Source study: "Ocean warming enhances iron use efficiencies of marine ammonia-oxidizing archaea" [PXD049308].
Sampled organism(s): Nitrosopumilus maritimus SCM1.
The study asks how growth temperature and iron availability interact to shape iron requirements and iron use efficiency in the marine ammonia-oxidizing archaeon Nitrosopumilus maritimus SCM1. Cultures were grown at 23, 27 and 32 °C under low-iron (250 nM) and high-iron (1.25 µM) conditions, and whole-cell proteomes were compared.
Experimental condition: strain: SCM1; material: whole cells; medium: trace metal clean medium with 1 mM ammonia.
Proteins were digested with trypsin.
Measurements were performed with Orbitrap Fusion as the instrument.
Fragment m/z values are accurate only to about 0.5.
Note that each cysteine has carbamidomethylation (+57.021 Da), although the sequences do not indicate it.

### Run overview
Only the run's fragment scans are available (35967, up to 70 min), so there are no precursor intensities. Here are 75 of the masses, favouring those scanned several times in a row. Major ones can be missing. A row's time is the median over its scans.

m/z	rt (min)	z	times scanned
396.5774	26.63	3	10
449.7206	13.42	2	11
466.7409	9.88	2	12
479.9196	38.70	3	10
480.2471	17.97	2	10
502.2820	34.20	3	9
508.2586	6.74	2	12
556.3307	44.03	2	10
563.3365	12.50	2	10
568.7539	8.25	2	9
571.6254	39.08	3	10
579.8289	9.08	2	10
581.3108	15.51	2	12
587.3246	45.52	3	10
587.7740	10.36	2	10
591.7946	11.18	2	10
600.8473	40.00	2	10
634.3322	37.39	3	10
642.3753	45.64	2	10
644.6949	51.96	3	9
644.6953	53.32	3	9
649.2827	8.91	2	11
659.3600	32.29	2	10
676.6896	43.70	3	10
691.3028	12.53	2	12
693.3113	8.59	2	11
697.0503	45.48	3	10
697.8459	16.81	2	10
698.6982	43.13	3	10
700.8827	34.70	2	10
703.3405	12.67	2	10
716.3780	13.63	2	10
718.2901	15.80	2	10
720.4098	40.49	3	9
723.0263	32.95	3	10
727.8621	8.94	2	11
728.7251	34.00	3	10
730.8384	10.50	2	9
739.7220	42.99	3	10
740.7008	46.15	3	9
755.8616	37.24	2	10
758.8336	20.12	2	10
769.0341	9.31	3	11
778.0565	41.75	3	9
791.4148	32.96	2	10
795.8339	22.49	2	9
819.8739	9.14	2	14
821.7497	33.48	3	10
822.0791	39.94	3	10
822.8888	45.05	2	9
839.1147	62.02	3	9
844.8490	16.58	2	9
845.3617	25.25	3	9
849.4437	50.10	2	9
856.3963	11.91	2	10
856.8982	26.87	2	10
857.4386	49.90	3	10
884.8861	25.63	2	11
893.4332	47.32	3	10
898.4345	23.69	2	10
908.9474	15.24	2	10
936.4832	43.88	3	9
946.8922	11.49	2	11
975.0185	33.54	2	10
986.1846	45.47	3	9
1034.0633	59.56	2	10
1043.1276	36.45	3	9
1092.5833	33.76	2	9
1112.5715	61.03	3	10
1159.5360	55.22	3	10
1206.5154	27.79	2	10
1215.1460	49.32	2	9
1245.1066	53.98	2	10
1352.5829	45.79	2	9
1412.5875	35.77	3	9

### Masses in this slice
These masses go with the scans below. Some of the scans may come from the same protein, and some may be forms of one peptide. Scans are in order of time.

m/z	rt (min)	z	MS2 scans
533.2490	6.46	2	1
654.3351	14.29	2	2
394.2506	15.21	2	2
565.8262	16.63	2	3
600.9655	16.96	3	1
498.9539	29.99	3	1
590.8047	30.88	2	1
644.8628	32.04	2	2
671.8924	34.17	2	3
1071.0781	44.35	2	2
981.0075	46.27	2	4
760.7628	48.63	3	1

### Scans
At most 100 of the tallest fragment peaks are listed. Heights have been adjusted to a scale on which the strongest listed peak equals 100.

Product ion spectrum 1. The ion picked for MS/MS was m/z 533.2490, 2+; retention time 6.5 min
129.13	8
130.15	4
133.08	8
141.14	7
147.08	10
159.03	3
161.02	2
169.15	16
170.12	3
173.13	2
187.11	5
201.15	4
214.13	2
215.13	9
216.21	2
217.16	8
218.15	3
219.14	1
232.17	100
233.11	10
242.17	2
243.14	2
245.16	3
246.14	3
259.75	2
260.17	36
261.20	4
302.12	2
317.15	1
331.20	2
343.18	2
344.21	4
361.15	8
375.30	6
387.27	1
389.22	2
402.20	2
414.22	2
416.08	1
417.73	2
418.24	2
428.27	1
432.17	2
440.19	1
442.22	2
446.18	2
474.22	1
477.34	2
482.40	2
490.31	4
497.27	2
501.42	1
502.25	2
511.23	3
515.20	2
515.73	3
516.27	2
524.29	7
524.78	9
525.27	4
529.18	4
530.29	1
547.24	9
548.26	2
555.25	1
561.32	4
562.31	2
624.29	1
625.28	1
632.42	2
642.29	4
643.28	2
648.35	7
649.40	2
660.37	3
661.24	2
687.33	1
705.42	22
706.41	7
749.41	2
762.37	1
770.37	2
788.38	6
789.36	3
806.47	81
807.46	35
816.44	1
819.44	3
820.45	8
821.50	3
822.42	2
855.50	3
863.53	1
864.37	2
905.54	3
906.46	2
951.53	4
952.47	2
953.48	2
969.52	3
Possible sequences:
1) CVTGSADDIK (prob. 99%)
Fragment ions: y1-H2O (129.13) | a1 (133.08) | y1 (147.08) | a2 (232.17) | b2 or y2 (260.17) | b3-H2O (343.18) | b3 (361.15) | y3 (375.30) | y4 (490.31) | y5 (561.32) | y5 isotope (562.31) | y6 (648.35) | y6 isotope (649.40) | y7 (705.42) | y7 isotope (706.41) | y8 (806.47) | y8 isotope (807.46) | y9 (905.54)

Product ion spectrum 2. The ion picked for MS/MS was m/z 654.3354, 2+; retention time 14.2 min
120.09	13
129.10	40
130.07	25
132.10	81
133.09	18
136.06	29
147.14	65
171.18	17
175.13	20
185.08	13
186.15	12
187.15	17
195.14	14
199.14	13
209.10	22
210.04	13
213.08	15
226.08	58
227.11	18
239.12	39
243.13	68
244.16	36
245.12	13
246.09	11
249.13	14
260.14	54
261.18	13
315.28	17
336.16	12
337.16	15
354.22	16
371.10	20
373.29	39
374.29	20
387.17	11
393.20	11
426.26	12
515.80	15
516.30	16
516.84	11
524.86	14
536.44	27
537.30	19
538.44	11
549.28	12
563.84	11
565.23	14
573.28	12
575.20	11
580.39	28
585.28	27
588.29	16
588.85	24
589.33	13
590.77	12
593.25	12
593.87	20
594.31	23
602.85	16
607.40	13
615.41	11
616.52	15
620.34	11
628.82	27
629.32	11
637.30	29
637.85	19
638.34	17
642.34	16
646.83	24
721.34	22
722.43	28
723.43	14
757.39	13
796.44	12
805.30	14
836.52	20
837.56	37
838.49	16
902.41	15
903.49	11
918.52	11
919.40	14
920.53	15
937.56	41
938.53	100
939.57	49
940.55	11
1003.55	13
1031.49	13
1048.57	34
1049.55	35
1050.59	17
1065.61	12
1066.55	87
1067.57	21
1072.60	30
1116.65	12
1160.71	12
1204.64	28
Possible sequences:
1) NQQTDNAYLIK (prob. 99%)
Fragment ions: y1-H2O (129.10) | Imm-Y (136.06) | y1 (147.14) | b2-NH3 (226.08) | b2 (243.13) | y2 (260.14) | b3-NH3 (354.22) | b3 (371.10) | y3 (373.29) | y4 (536.44) | y5 (607.40) | y6 (721.34) | y7 (836.52) | y8-NH3 (920.53) | y8 (937.56) | b9-NH3 (1031.49) | b9 (1048.57) | y9 (1065.61)

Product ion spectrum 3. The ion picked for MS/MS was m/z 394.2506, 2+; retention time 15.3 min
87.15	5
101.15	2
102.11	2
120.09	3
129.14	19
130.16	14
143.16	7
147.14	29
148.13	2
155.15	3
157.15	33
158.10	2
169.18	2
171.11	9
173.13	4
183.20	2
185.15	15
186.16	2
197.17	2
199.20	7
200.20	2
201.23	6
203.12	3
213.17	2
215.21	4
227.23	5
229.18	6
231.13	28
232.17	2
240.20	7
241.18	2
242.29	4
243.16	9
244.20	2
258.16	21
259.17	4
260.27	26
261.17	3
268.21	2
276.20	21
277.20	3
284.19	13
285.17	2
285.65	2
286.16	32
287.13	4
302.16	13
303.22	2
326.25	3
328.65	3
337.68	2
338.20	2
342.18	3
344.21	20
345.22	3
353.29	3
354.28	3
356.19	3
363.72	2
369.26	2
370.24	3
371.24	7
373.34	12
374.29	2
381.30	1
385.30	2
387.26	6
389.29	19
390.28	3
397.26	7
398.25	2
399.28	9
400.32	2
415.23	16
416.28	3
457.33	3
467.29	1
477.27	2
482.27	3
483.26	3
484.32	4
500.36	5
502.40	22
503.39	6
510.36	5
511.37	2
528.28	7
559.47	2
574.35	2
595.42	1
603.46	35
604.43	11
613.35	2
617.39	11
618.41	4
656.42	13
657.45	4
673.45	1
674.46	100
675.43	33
Possible sequences:
1) LATEILK (prob. 99%)
Fragment ions: y1-H2O (129.14) | y1 (147.14) | a2 (157.15) | b2 (185.15) | a3 (258.16) | y2 (260.27) | b3 (286.16) | y5++ (302.16) | y3 (373.34) | y3 isotope (374.29) | b4-H2O (397.26) | b4-H2O isotope (398.25) | b4 (415.23) | b4 isotope (416.28) | y4-H2O (484.32) | y4 (502.40) | y4 isotope (503.39) | b5-H2O (510.36) | b5-H2O isotope (511.37) | b5 (528.28) | y5 (603.46) | y5 isotope (604.43) | y6-H2O (656.42) | y6 (674.46) | y6 isotope (675.43)

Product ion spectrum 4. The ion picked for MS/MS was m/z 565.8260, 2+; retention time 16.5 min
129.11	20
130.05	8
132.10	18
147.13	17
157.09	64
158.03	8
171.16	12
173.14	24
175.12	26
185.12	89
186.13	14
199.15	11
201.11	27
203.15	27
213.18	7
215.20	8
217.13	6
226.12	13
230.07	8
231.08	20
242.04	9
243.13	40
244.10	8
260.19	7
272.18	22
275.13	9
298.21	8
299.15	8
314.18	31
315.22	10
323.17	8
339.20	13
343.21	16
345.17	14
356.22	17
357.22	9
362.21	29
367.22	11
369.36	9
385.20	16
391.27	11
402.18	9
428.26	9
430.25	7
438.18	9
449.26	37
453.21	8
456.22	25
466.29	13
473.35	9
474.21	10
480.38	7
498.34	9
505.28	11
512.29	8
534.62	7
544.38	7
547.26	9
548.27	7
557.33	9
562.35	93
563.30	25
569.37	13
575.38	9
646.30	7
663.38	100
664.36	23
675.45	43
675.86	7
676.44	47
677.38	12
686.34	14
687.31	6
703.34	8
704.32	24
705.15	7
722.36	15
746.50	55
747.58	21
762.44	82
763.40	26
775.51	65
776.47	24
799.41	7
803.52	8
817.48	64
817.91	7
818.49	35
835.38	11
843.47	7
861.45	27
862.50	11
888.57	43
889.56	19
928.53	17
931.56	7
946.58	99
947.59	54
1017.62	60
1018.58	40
Possible sequences:
1) IAEAALLSSQK (prob. 99%)
Fragment ions: y1-H2O (129.11) | y1 (147.13) | a2 (157.09) | b2 (185.12) | y2 (275.13) | b3 (314.18) | y3-NH3 (345.17) | y3 (362.21) | b4-H2O (367.22) | b4 (385.20) | b5-H2O (438.18) | y4 (449.26) | b5 (456.22) | y5-H2O (544.38) | y5 (562.35) | y5 isotope (563.30) | b6 (569.37) | y6 (675.45) | y7 (746.50) | y7 isotope (747.58) | y8-H2O (799.41) | y8 (817.48) | y9-H2O (928.53) | y9 (946.58) | y9 isotope (947.59) | y10 (1017.62) | y10 isotope (1018.58)

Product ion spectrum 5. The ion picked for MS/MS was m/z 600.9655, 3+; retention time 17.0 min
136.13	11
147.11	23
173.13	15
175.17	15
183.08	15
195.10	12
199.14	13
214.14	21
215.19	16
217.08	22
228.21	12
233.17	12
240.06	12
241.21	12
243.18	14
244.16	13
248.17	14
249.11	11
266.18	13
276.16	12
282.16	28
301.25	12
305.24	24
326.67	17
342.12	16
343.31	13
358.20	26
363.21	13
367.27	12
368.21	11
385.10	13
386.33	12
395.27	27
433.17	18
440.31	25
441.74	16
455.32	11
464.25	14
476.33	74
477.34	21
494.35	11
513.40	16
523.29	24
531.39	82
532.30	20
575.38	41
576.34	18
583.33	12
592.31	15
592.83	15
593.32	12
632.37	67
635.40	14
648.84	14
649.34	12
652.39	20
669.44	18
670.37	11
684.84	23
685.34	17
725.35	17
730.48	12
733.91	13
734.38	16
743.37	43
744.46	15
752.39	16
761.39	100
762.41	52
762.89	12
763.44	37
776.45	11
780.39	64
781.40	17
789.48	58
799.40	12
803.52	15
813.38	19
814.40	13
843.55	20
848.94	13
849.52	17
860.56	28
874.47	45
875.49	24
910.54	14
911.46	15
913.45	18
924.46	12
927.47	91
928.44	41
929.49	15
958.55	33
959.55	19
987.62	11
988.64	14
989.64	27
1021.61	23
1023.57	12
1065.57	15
Possible sequences:
1) GSHIQEQFIETPEGTK (prob. 99%)
Fragment ions: y1 (147.11) | y2 (248.17) | b3 (282.16) | y3 (305.24) | b6++ (326.67) | a4 (367.27) | b4 (395.27) | b8++ (464.25) | b5 (523.29) | y5 (531.39) | y5 isotope (532.30) | y10++ (575.38) | y6 (632.37) | b6 (652.39) | y7-H2O (743.37) | y7-H2O isotope (744.46) | y7 (761.39) | y7 isotope (762.41) | b7 (780.39) | b7 isotope (781.40) | y8 (874.47) | y8 isotope (875.49) | b8 (927.47) | b8 isotope (928.44) | y9 (1021.61)

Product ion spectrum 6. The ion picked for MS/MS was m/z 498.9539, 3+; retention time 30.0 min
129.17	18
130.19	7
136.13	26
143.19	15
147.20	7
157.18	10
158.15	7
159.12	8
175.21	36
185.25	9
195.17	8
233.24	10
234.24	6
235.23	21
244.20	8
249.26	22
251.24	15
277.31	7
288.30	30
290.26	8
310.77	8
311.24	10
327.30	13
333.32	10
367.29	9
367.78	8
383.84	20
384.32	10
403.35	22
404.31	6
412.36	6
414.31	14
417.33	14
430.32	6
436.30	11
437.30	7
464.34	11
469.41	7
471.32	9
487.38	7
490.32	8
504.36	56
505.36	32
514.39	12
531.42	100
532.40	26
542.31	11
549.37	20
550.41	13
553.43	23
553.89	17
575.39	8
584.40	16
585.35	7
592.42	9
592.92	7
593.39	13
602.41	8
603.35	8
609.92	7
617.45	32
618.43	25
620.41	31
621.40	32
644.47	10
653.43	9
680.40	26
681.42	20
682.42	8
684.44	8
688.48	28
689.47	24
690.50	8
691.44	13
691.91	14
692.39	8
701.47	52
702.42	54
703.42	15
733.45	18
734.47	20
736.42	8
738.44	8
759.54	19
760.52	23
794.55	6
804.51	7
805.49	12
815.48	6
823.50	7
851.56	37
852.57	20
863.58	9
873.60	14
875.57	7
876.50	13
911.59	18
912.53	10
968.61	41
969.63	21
Possible sequences:
1) IYLHGPIGINELR (prob. 99%)
Fragment ions: Imm-Y (136.13) | y1-H2O (157.18) | y1 (175.21) | a2 (249.26) | b2 (277.31) | y2 (288.30) | y3 (417.33) | y4 (531.42) | y4 isotope (532.40) | y10++ (553.43) | b5 (584.40) | b5 isotope (585.35) | y11++ (609.92) | y5 (644.47) | y12++ (691.44) | y6 (701.47) | b7 (794.55) | b8 (851.56) | b8 isotope (852.57) | y8 (911.59) | y8 isotope (912.53) | y9 (968.61) | y9 isotope (969.63)

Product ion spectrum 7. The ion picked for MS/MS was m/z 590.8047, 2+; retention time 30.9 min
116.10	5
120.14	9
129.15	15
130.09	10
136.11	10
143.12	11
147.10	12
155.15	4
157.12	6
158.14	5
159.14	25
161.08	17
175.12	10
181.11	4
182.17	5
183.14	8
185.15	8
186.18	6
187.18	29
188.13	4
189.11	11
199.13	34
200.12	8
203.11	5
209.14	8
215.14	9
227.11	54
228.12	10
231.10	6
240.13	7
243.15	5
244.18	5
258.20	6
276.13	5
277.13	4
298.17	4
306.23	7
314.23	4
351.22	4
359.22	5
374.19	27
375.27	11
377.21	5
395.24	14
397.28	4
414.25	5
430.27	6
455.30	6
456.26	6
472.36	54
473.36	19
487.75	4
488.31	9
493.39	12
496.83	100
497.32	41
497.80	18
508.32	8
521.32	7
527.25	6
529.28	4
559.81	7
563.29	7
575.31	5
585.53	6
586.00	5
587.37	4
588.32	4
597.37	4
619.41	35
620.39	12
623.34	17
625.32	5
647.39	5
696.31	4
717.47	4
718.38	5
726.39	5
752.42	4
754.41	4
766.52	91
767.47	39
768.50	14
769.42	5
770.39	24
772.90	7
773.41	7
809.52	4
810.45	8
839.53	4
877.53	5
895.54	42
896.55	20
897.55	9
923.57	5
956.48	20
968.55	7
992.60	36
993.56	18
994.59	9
Possible sequences:
1) TSPEFFPSIR (prob. 99%)
Fragment ions: Imm-F (120.14) | y1-H2O (157.12) | a2 (161.08) | y1 (175.12) | b2 (189.11) | a3 (258.20) | y3 (375.27) | b4-H2O (397.28) | y4-NH3 (455.30) | y4 (472.36) | y4 isotope (473.36) | y8++ (496.83) | y5 (619.41) | y5 isotope (620.39) | y6 (766.52) | y6 isotope (767.47) | y7-H2O (877.53) | y7 (895.54) | y7 isotope (896.55) | y8 (992.60) | y8 isotope (993.56)

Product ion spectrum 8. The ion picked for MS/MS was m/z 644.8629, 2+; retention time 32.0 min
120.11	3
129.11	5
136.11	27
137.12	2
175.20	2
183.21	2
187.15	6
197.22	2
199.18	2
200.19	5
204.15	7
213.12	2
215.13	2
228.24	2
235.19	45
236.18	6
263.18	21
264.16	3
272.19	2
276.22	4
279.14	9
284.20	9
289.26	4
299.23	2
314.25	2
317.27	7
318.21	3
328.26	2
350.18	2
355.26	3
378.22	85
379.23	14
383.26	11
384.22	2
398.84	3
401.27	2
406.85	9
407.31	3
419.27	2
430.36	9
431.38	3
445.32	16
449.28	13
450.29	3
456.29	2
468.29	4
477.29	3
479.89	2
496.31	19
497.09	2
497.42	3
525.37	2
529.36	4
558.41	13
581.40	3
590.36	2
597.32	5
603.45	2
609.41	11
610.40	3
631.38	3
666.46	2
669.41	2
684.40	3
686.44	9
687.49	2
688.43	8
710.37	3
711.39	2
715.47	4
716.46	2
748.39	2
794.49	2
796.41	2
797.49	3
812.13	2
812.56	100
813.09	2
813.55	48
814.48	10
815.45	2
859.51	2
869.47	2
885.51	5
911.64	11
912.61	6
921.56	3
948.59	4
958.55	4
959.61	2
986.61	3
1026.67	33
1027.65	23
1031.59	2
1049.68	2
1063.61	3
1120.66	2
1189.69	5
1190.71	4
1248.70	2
Possible sequences:
1) VYDVPADVLIGK (prob. 99%)
Fragment ions: y1-H2O (129.11) | Imm-Y (136.11) | y2-NH3 (187.15) | y2 (204.15) | a2 (235.19) | b2 (263.18) | y3-H2O (299.23) | y3 (317.27) | a3 (350.18) | b3 (378.22) | b3 isotope (379.23) | y8++ (406.85) | y4 (430.36) | y4 isotope (431.38) | a4 (449.28) | y9++ (456.29) | b4 (477.29) | y5 (529.36) | y7 (715.47) | y7 isotope (716.46) | y8-H2O (794.49) | y8 (812.56) | b8 (859.51) | y9 (911.64) | y9 isotope (912.61) | y10 (1026.67) | y10 isotope (1027.65) | y11 (1189.69) | y11 isotope (1190.71)

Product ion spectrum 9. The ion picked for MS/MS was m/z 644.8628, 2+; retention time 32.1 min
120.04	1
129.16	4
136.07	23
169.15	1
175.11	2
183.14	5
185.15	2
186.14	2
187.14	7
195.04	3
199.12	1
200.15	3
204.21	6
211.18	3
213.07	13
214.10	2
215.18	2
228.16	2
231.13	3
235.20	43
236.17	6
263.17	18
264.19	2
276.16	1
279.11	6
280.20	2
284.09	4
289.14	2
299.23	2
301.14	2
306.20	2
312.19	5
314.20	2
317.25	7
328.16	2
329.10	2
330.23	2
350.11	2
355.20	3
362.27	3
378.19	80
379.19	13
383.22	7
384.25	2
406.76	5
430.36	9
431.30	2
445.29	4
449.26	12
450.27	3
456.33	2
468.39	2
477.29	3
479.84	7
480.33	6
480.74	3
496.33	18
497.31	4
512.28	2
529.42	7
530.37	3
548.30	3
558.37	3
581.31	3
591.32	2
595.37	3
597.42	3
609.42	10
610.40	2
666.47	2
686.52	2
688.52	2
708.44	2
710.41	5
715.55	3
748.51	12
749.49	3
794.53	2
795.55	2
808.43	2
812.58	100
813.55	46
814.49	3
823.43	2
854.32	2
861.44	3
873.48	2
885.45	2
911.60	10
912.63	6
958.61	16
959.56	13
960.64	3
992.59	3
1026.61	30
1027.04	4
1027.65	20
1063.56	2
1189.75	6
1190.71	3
The same precursor as scan 8 and at about the same time. Shared peaks include that scan's y4, y5, y7, y8, y8++, y9, y10 and y11.
Possible sequences:
1) VYDVPADVLIGK (prob. 99%)
Fragment ions: y1-H2O (129.16) | Imm-Y (136.07) | y2-NH3 (187.14) | y2 (204.21) | a2 (235.20) | b2 (263.17) | y3 (317.25) | b3 (378.19) | b3 isotope (379.19) | y8++ (406.76) | y4 (430.36) | y4 isotope (431.30) | a4 (449.26) | b4 (477.29) | y5 (529.42) | y5 isotope (530.37) | y11++ (595.37) | y7 (715.55) | y8-NH3 (795.55) | y8 (812.58) | y8 isotope (813.55) | y9 (911.60) | y9 isotope (912.63) | y10 (1026.61) | y11 (1189.75) | y11 isotope (1190.71)

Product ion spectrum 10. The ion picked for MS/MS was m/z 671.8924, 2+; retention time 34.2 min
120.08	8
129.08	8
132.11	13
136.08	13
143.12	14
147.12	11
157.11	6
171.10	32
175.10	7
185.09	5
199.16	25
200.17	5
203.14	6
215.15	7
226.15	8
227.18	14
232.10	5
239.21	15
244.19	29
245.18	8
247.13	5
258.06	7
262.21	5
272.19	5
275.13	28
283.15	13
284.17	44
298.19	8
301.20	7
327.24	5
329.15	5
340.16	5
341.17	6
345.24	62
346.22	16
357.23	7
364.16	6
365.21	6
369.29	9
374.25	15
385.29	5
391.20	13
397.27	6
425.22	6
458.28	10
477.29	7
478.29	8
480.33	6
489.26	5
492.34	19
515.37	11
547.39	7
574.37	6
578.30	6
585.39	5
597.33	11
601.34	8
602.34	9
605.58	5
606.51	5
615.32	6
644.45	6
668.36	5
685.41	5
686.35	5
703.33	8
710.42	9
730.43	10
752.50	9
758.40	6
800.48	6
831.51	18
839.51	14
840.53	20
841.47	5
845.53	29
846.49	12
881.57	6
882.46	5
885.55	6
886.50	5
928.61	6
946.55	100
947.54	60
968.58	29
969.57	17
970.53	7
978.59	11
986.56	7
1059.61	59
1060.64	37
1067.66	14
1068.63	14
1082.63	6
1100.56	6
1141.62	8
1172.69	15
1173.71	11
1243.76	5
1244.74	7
Possible sequences:
1) VAIITSNWITPK (prob. 99%)
Fragment ions: y1-H2O (129.08) | a2 (143.12) | y1 (147.12) | b2 (171.10) | y2-H2O (226.15) | y2-NH3 (227.18) | y2 (244.19) | b3 (284.17) | y3-H2O (327.24) | y3 (345.24) | a4 (369.29) | b4 (397.27) | y4 (458.28) | b5-H2O (480.33) | b6 (585.39) | y5 (644.45) | y6 (758.40) | y7 (845.53) | y7 isotope (846.49) | b8 (885.55) | y8-H2O (928.61) | y8 (946.55) | y8 isotope (947.54) | y9 (1059.61) | y9 isotope (1060.64) | b10-NH3 (1082.63) | y10 (1172.69) | y10 isotope (1173.71) | y11 (1243.76)

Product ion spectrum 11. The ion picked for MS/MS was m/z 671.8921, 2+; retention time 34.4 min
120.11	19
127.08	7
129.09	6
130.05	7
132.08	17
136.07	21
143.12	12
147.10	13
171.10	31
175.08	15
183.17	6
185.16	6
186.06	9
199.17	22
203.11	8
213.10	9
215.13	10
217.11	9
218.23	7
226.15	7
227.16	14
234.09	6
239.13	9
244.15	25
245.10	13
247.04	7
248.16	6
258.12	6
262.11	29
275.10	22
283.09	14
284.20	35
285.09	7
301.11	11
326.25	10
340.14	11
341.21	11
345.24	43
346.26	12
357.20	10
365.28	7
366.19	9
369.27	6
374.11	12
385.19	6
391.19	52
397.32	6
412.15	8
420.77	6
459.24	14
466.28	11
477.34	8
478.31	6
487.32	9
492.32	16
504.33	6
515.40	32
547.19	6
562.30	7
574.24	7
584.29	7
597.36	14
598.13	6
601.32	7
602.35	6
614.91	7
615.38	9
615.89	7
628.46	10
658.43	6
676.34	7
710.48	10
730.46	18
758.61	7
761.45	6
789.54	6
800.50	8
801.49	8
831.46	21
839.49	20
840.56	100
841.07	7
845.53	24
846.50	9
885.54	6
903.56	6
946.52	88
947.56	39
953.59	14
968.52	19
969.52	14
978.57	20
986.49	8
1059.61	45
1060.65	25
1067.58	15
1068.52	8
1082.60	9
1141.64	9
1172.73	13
Same precursor as scan 10 and at about the same time. Shared peaks include that scan's b8, y1, y2, y3, y7, y8, y9 and y10.
Possible sequences:
1) VAIITSNWITPK (prob. 99%)
Fragment ions: y1-H2O (129.09) | y1-NH3 (130.05) | a2 (143.12) | y1 (147.10) | b2 (171.10) | y2-H2O (226.15) | y2-NH3 (227.16) | y2 (244.15) | b3 (284.20) | y3 (345.24) | a4 (369.27) | b4 (397.32) | y7 (845.53) | y7 isotope (846.50) | b8 (885.54) | y8 (946.52) | y8 isotope (947.56) | y9 (1059.61) | y9 isotope (1060.65) | b10-NH3 (1082.60) | y10 (1172.73)

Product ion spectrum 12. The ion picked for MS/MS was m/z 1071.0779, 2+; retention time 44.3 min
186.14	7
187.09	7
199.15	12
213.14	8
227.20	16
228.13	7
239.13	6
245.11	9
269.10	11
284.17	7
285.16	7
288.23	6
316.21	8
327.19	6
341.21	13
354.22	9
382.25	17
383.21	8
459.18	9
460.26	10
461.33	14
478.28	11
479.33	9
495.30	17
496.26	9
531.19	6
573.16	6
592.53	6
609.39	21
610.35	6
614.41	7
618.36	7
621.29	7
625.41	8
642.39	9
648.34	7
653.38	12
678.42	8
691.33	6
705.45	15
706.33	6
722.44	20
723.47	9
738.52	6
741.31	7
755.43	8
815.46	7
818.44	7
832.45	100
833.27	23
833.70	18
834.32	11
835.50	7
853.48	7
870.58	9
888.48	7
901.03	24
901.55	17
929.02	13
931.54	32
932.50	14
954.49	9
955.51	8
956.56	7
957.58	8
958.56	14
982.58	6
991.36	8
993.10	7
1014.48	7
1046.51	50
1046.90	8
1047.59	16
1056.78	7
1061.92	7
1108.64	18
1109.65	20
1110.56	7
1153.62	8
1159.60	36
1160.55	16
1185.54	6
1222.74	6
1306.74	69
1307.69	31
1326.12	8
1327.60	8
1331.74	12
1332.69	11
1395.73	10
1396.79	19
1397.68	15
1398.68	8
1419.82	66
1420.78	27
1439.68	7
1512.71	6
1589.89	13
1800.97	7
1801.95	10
Possible sequences:
1) ILNPNGIIFIDVPNCSNLK (prob. 99%)
Fragment ions: a2 (199.15) | b2 (227.20) | b3 (341.21) | y4 (461.33) | b6 (609.39) | b6 isotope (610.35) | y5 (621.29) | b7-NH3 (705.45) | b7-NH3 isotope (706.33) | b7 (722.44) | b7 isotope (723.47) | y7-NH3 (815.46) | b8-NH3 (818.44) | y7 (832.45) | y7 isotope (833.27) | b8 (835.50) | y16++ (901.03) | y8 (931.54) | y8 isotope (932.50) | b9 (982.58) | y9 (1046.51) | y10 (1159.60) | y10 isotope (1160.55) | y11 (1306.74) | y11 isotope (1307.69) | y12 (1419.82) | y12 isotope (1420.78) | y14 (1589.89) | y16 (1800.97)

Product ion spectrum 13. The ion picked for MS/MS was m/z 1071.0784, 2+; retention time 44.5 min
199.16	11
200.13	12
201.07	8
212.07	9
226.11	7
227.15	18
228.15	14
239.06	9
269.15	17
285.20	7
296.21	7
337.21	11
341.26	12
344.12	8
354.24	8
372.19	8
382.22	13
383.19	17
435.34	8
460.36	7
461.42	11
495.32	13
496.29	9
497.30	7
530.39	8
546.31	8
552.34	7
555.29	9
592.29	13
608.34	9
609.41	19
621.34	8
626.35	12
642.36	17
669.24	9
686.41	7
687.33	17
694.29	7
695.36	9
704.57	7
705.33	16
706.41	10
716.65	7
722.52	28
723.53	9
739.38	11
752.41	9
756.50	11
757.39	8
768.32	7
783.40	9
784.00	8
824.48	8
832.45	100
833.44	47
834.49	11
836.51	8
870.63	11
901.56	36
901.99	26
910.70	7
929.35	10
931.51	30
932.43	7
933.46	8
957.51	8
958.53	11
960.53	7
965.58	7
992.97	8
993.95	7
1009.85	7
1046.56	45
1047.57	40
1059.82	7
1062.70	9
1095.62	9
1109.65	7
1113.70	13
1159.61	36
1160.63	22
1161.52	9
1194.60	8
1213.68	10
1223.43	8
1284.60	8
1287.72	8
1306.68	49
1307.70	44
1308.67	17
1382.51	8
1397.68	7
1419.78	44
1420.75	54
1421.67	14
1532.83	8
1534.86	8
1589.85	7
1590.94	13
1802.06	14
Same precursor as scan 12 and at about the same time. Shared peaks include that scan's y5, y7, y8, y9, y10, y11, y12 and y14.
Possible sequences:
1) ILNPNGIIFIDVPNCSNLK (prob. 99%)
Fragment ions: a2 (199.16) | b2 (227.15) | b3 (341.26) | y4 (461.42) | b5 (552.34) | b6-NH3 (592.29) | b6 (609.41) | y5 (621.34) | b7-H2O (704.57) | b7-NH3 (705.33) | b7-NH3 isotope (706.41) | b7 (722.52) | b7 isotope (723.53) | y7 (832.45) | y7 isotope (833.44) | y8 (931.51) | y8 isotope (932.43) | b9-NH3 (965.58) | y9 (1046.56) | b10 (1095.62) | y10 (1159.61) | y10 isotope (1160.63) | y11 (1306.68) | y11 isotope (1307.70) | y12 (1419.78) | y13 (1532.83) | y14 (1589.85)

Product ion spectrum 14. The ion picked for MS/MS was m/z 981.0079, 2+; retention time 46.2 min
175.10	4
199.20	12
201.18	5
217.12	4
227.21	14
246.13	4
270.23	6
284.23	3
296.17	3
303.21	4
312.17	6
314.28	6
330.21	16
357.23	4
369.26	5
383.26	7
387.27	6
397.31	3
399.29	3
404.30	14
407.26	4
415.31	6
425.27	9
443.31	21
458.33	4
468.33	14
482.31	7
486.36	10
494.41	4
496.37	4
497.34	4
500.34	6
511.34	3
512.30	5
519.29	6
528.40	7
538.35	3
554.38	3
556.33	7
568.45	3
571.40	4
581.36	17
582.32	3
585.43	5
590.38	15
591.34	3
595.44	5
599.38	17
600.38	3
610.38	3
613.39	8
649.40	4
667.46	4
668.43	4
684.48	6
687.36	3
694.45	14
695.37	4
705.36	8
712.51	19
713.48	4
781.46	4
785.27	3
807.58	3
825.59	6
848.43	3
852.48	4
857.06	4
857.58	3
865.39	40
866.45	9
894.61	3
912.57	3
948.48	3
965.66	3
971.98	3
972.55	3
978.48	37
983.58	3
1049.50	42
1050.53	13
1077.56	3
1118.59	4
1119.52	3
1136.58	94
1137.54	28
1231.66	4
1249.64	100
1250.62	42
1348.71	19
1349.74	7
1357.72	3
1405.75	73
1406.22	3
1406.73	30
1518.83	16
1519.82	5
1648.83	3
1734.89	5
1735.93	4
Possible sequences:
1) ILSELGVLSAICDADTQR (prob. 99%)
Fragment ions: y1 (175.10) | a2 (199.20) | b2 (227.21) | b3-H2O (296.17) | y2 (303.21) | b3 (314.28) | y3-NH3 (387.27) | y3 (404.30) | a4 (415.31) | b4-H2O (425.27) | b4 (443.31) | y4 (519.29) | a5 (528.40) | b5-H2O (538.35) | b5 (556.33) | a6 (585.43) | y5 (590.38) | y5 isotope (591.34) | b6-H2O (595.44) | b6 (613.39) | a7 (684.48) | y6-H2O (687.36) | b7-H2O (694.45) | b7-H2O isotope (695.37) | y6 (705.36) | b7 (712.51) | b7 isotope (713.48) | b8-H2O (807.58) | b8 (825.59) | y7-NH3 (848.43) | y7 (865.39) | y7 isotope (866.45) | b9-H2O (894.61) | b9 (912.57) | b10-H2O (965.66) | y8 (978.48) | b10 (983.58) | y9 (1049.50) | y9 isotope (1050.53) | y10-H2O (1118.59) | y10 (1136.58) | y10 isotope (1137.54) | y11-H2O (1231.66) | y11 (1249.64) | y11 isotope (1250.62) | y12 (1348.71) | y12 isotope (1349.74) | y13 (1405.75) | y14 (1518.83) | y14 isotope (1519.82) | y16 (1734.89) | y16 isotope (1735.93)

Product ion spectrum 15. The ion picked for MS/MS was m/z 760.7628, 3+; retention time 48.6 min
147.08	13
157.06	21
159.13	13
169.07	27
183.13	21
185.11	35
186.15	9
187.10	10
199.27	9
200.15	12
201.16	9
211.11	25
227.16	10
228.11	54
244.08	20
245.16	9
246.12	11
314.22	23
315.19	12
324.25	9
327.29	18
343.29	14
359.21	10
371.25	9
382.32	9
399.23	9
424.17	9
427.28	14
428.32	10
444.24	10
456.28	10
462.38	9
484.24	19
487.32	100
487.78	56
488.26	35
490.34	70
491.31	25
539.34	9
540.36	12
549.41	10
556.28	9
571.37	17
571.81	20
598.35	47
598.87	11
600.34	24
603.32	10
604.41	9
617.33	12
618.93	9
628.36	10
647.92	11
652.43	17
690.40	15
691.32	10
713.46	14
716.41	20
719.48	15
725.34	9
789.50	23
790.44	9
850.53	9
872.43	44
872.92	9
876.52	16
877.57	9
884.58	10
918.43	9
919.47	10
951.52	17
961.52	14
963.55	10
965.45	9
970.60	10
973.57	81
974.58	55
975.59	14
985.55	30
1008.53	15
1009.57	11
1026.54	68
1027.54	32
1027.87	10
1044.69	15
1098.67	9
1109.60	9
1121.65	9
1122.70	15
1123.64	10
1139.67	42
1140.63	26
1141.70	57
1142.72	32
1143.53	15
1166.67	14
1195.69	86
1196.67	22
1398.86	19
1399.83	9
Possible sequences:
1) LAEILKNEDIPAPSWIPFVK (prob. 99%)
Fragment ions: y1 (147.08) | Imm-W (159.13) | b2 (185.11) | y2-H2O (228.11) | y2 (246.12) | b3 (314.22) | b4 (427.28) | b8++ (456.28) | y8++ (487.32) | y4 (490.34) | y4 isotope (491.31) | b5 (540.36) | y10++ (571.81) | y5 (603.32) | y11++ (628.36) | y6 (789.50) | y6 isotope (790.44) | y7 (876.52) | y7 isotope (877.57) | y8 (973.57) | y8 isotope (974.58) | b9-H2O (1008.53) | b9 (1026.54) | b9 isotope (1027.54) | y9 (1044.69) | b10-H2O (1121.65) | b10 (1139.67) | b10 isotope (1140.63) | y10 (1141.70) | y10 isotope (1142.72)

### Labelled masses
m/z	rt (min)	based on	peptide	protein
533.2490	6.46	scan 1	CVTGSADDIK	Methyltransferase type 12 (A9A145)
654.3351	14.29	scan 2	NQQTDNAYLIK	Methyltransferase type 12 (A9A145)
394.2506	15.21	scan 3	LATEILK	rps19e
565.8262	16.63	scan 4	IAEAALLSSQK	Oxidoreductase domain protein (A9A315)
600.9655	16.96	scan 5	GSHIQEQFIETPEGTK	Coenzyme Q-binding protein COQ10 START domain-containing protein (A9A5F7)
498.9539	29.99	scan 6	IYLHGPIGINELR	rps19e
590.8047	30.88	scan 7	TSPEFFPSIR	Coenzyme Q-binding protein COQ10 START domain-containing protein (A9A5F7)
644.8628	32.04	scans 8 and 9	VYDVPADVLIGK	rps19e
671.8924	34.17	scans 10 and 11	VAIITSNWITPK	Oxidoreductase domain protein (A9A315)
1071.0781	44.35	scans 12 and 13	ILNPNGIIFIDVPNCSNLK	Methyltransferase type 12 (A9A145)
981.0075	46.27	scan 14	ILSELGVLSAICDADTQR	Oxidoreductase domain protein (A9A315)
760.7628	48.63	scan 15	LAEILKNEDIPAPSWIPFVK	rps19e

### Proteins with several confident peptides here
- Scans 1, 2, 12 and 13: 3 peptides of Methyltransferase type 12 (Nmar_0106, A9A145). These scans cover residues 78-88, 168-177 and 208-226 of its 306 residues.
- Scans 3, 6, 8, 9 and 15: 4 peptides of Small ribosomal subunit protein eS19 (rps19e, A9A642). These scans cover residues 4-35, 61-73 and 131-137 of its 150 residues.
- Scans 4, 10, 11 and 14: 3 peptides of Oxidoreductase domain protein (Nmar_0247, A9A315). These scans cover residues 18-35, 209-220 and 292-302 of its 311 residues.
- Scans 5 and 7: 2 peptides of Coenzyme Q-binding protein COQ10 START domain-containing protein (Nmar_0772, A9A5F7). These scans cover residues 30-39 and 86-101 of its 142 residues.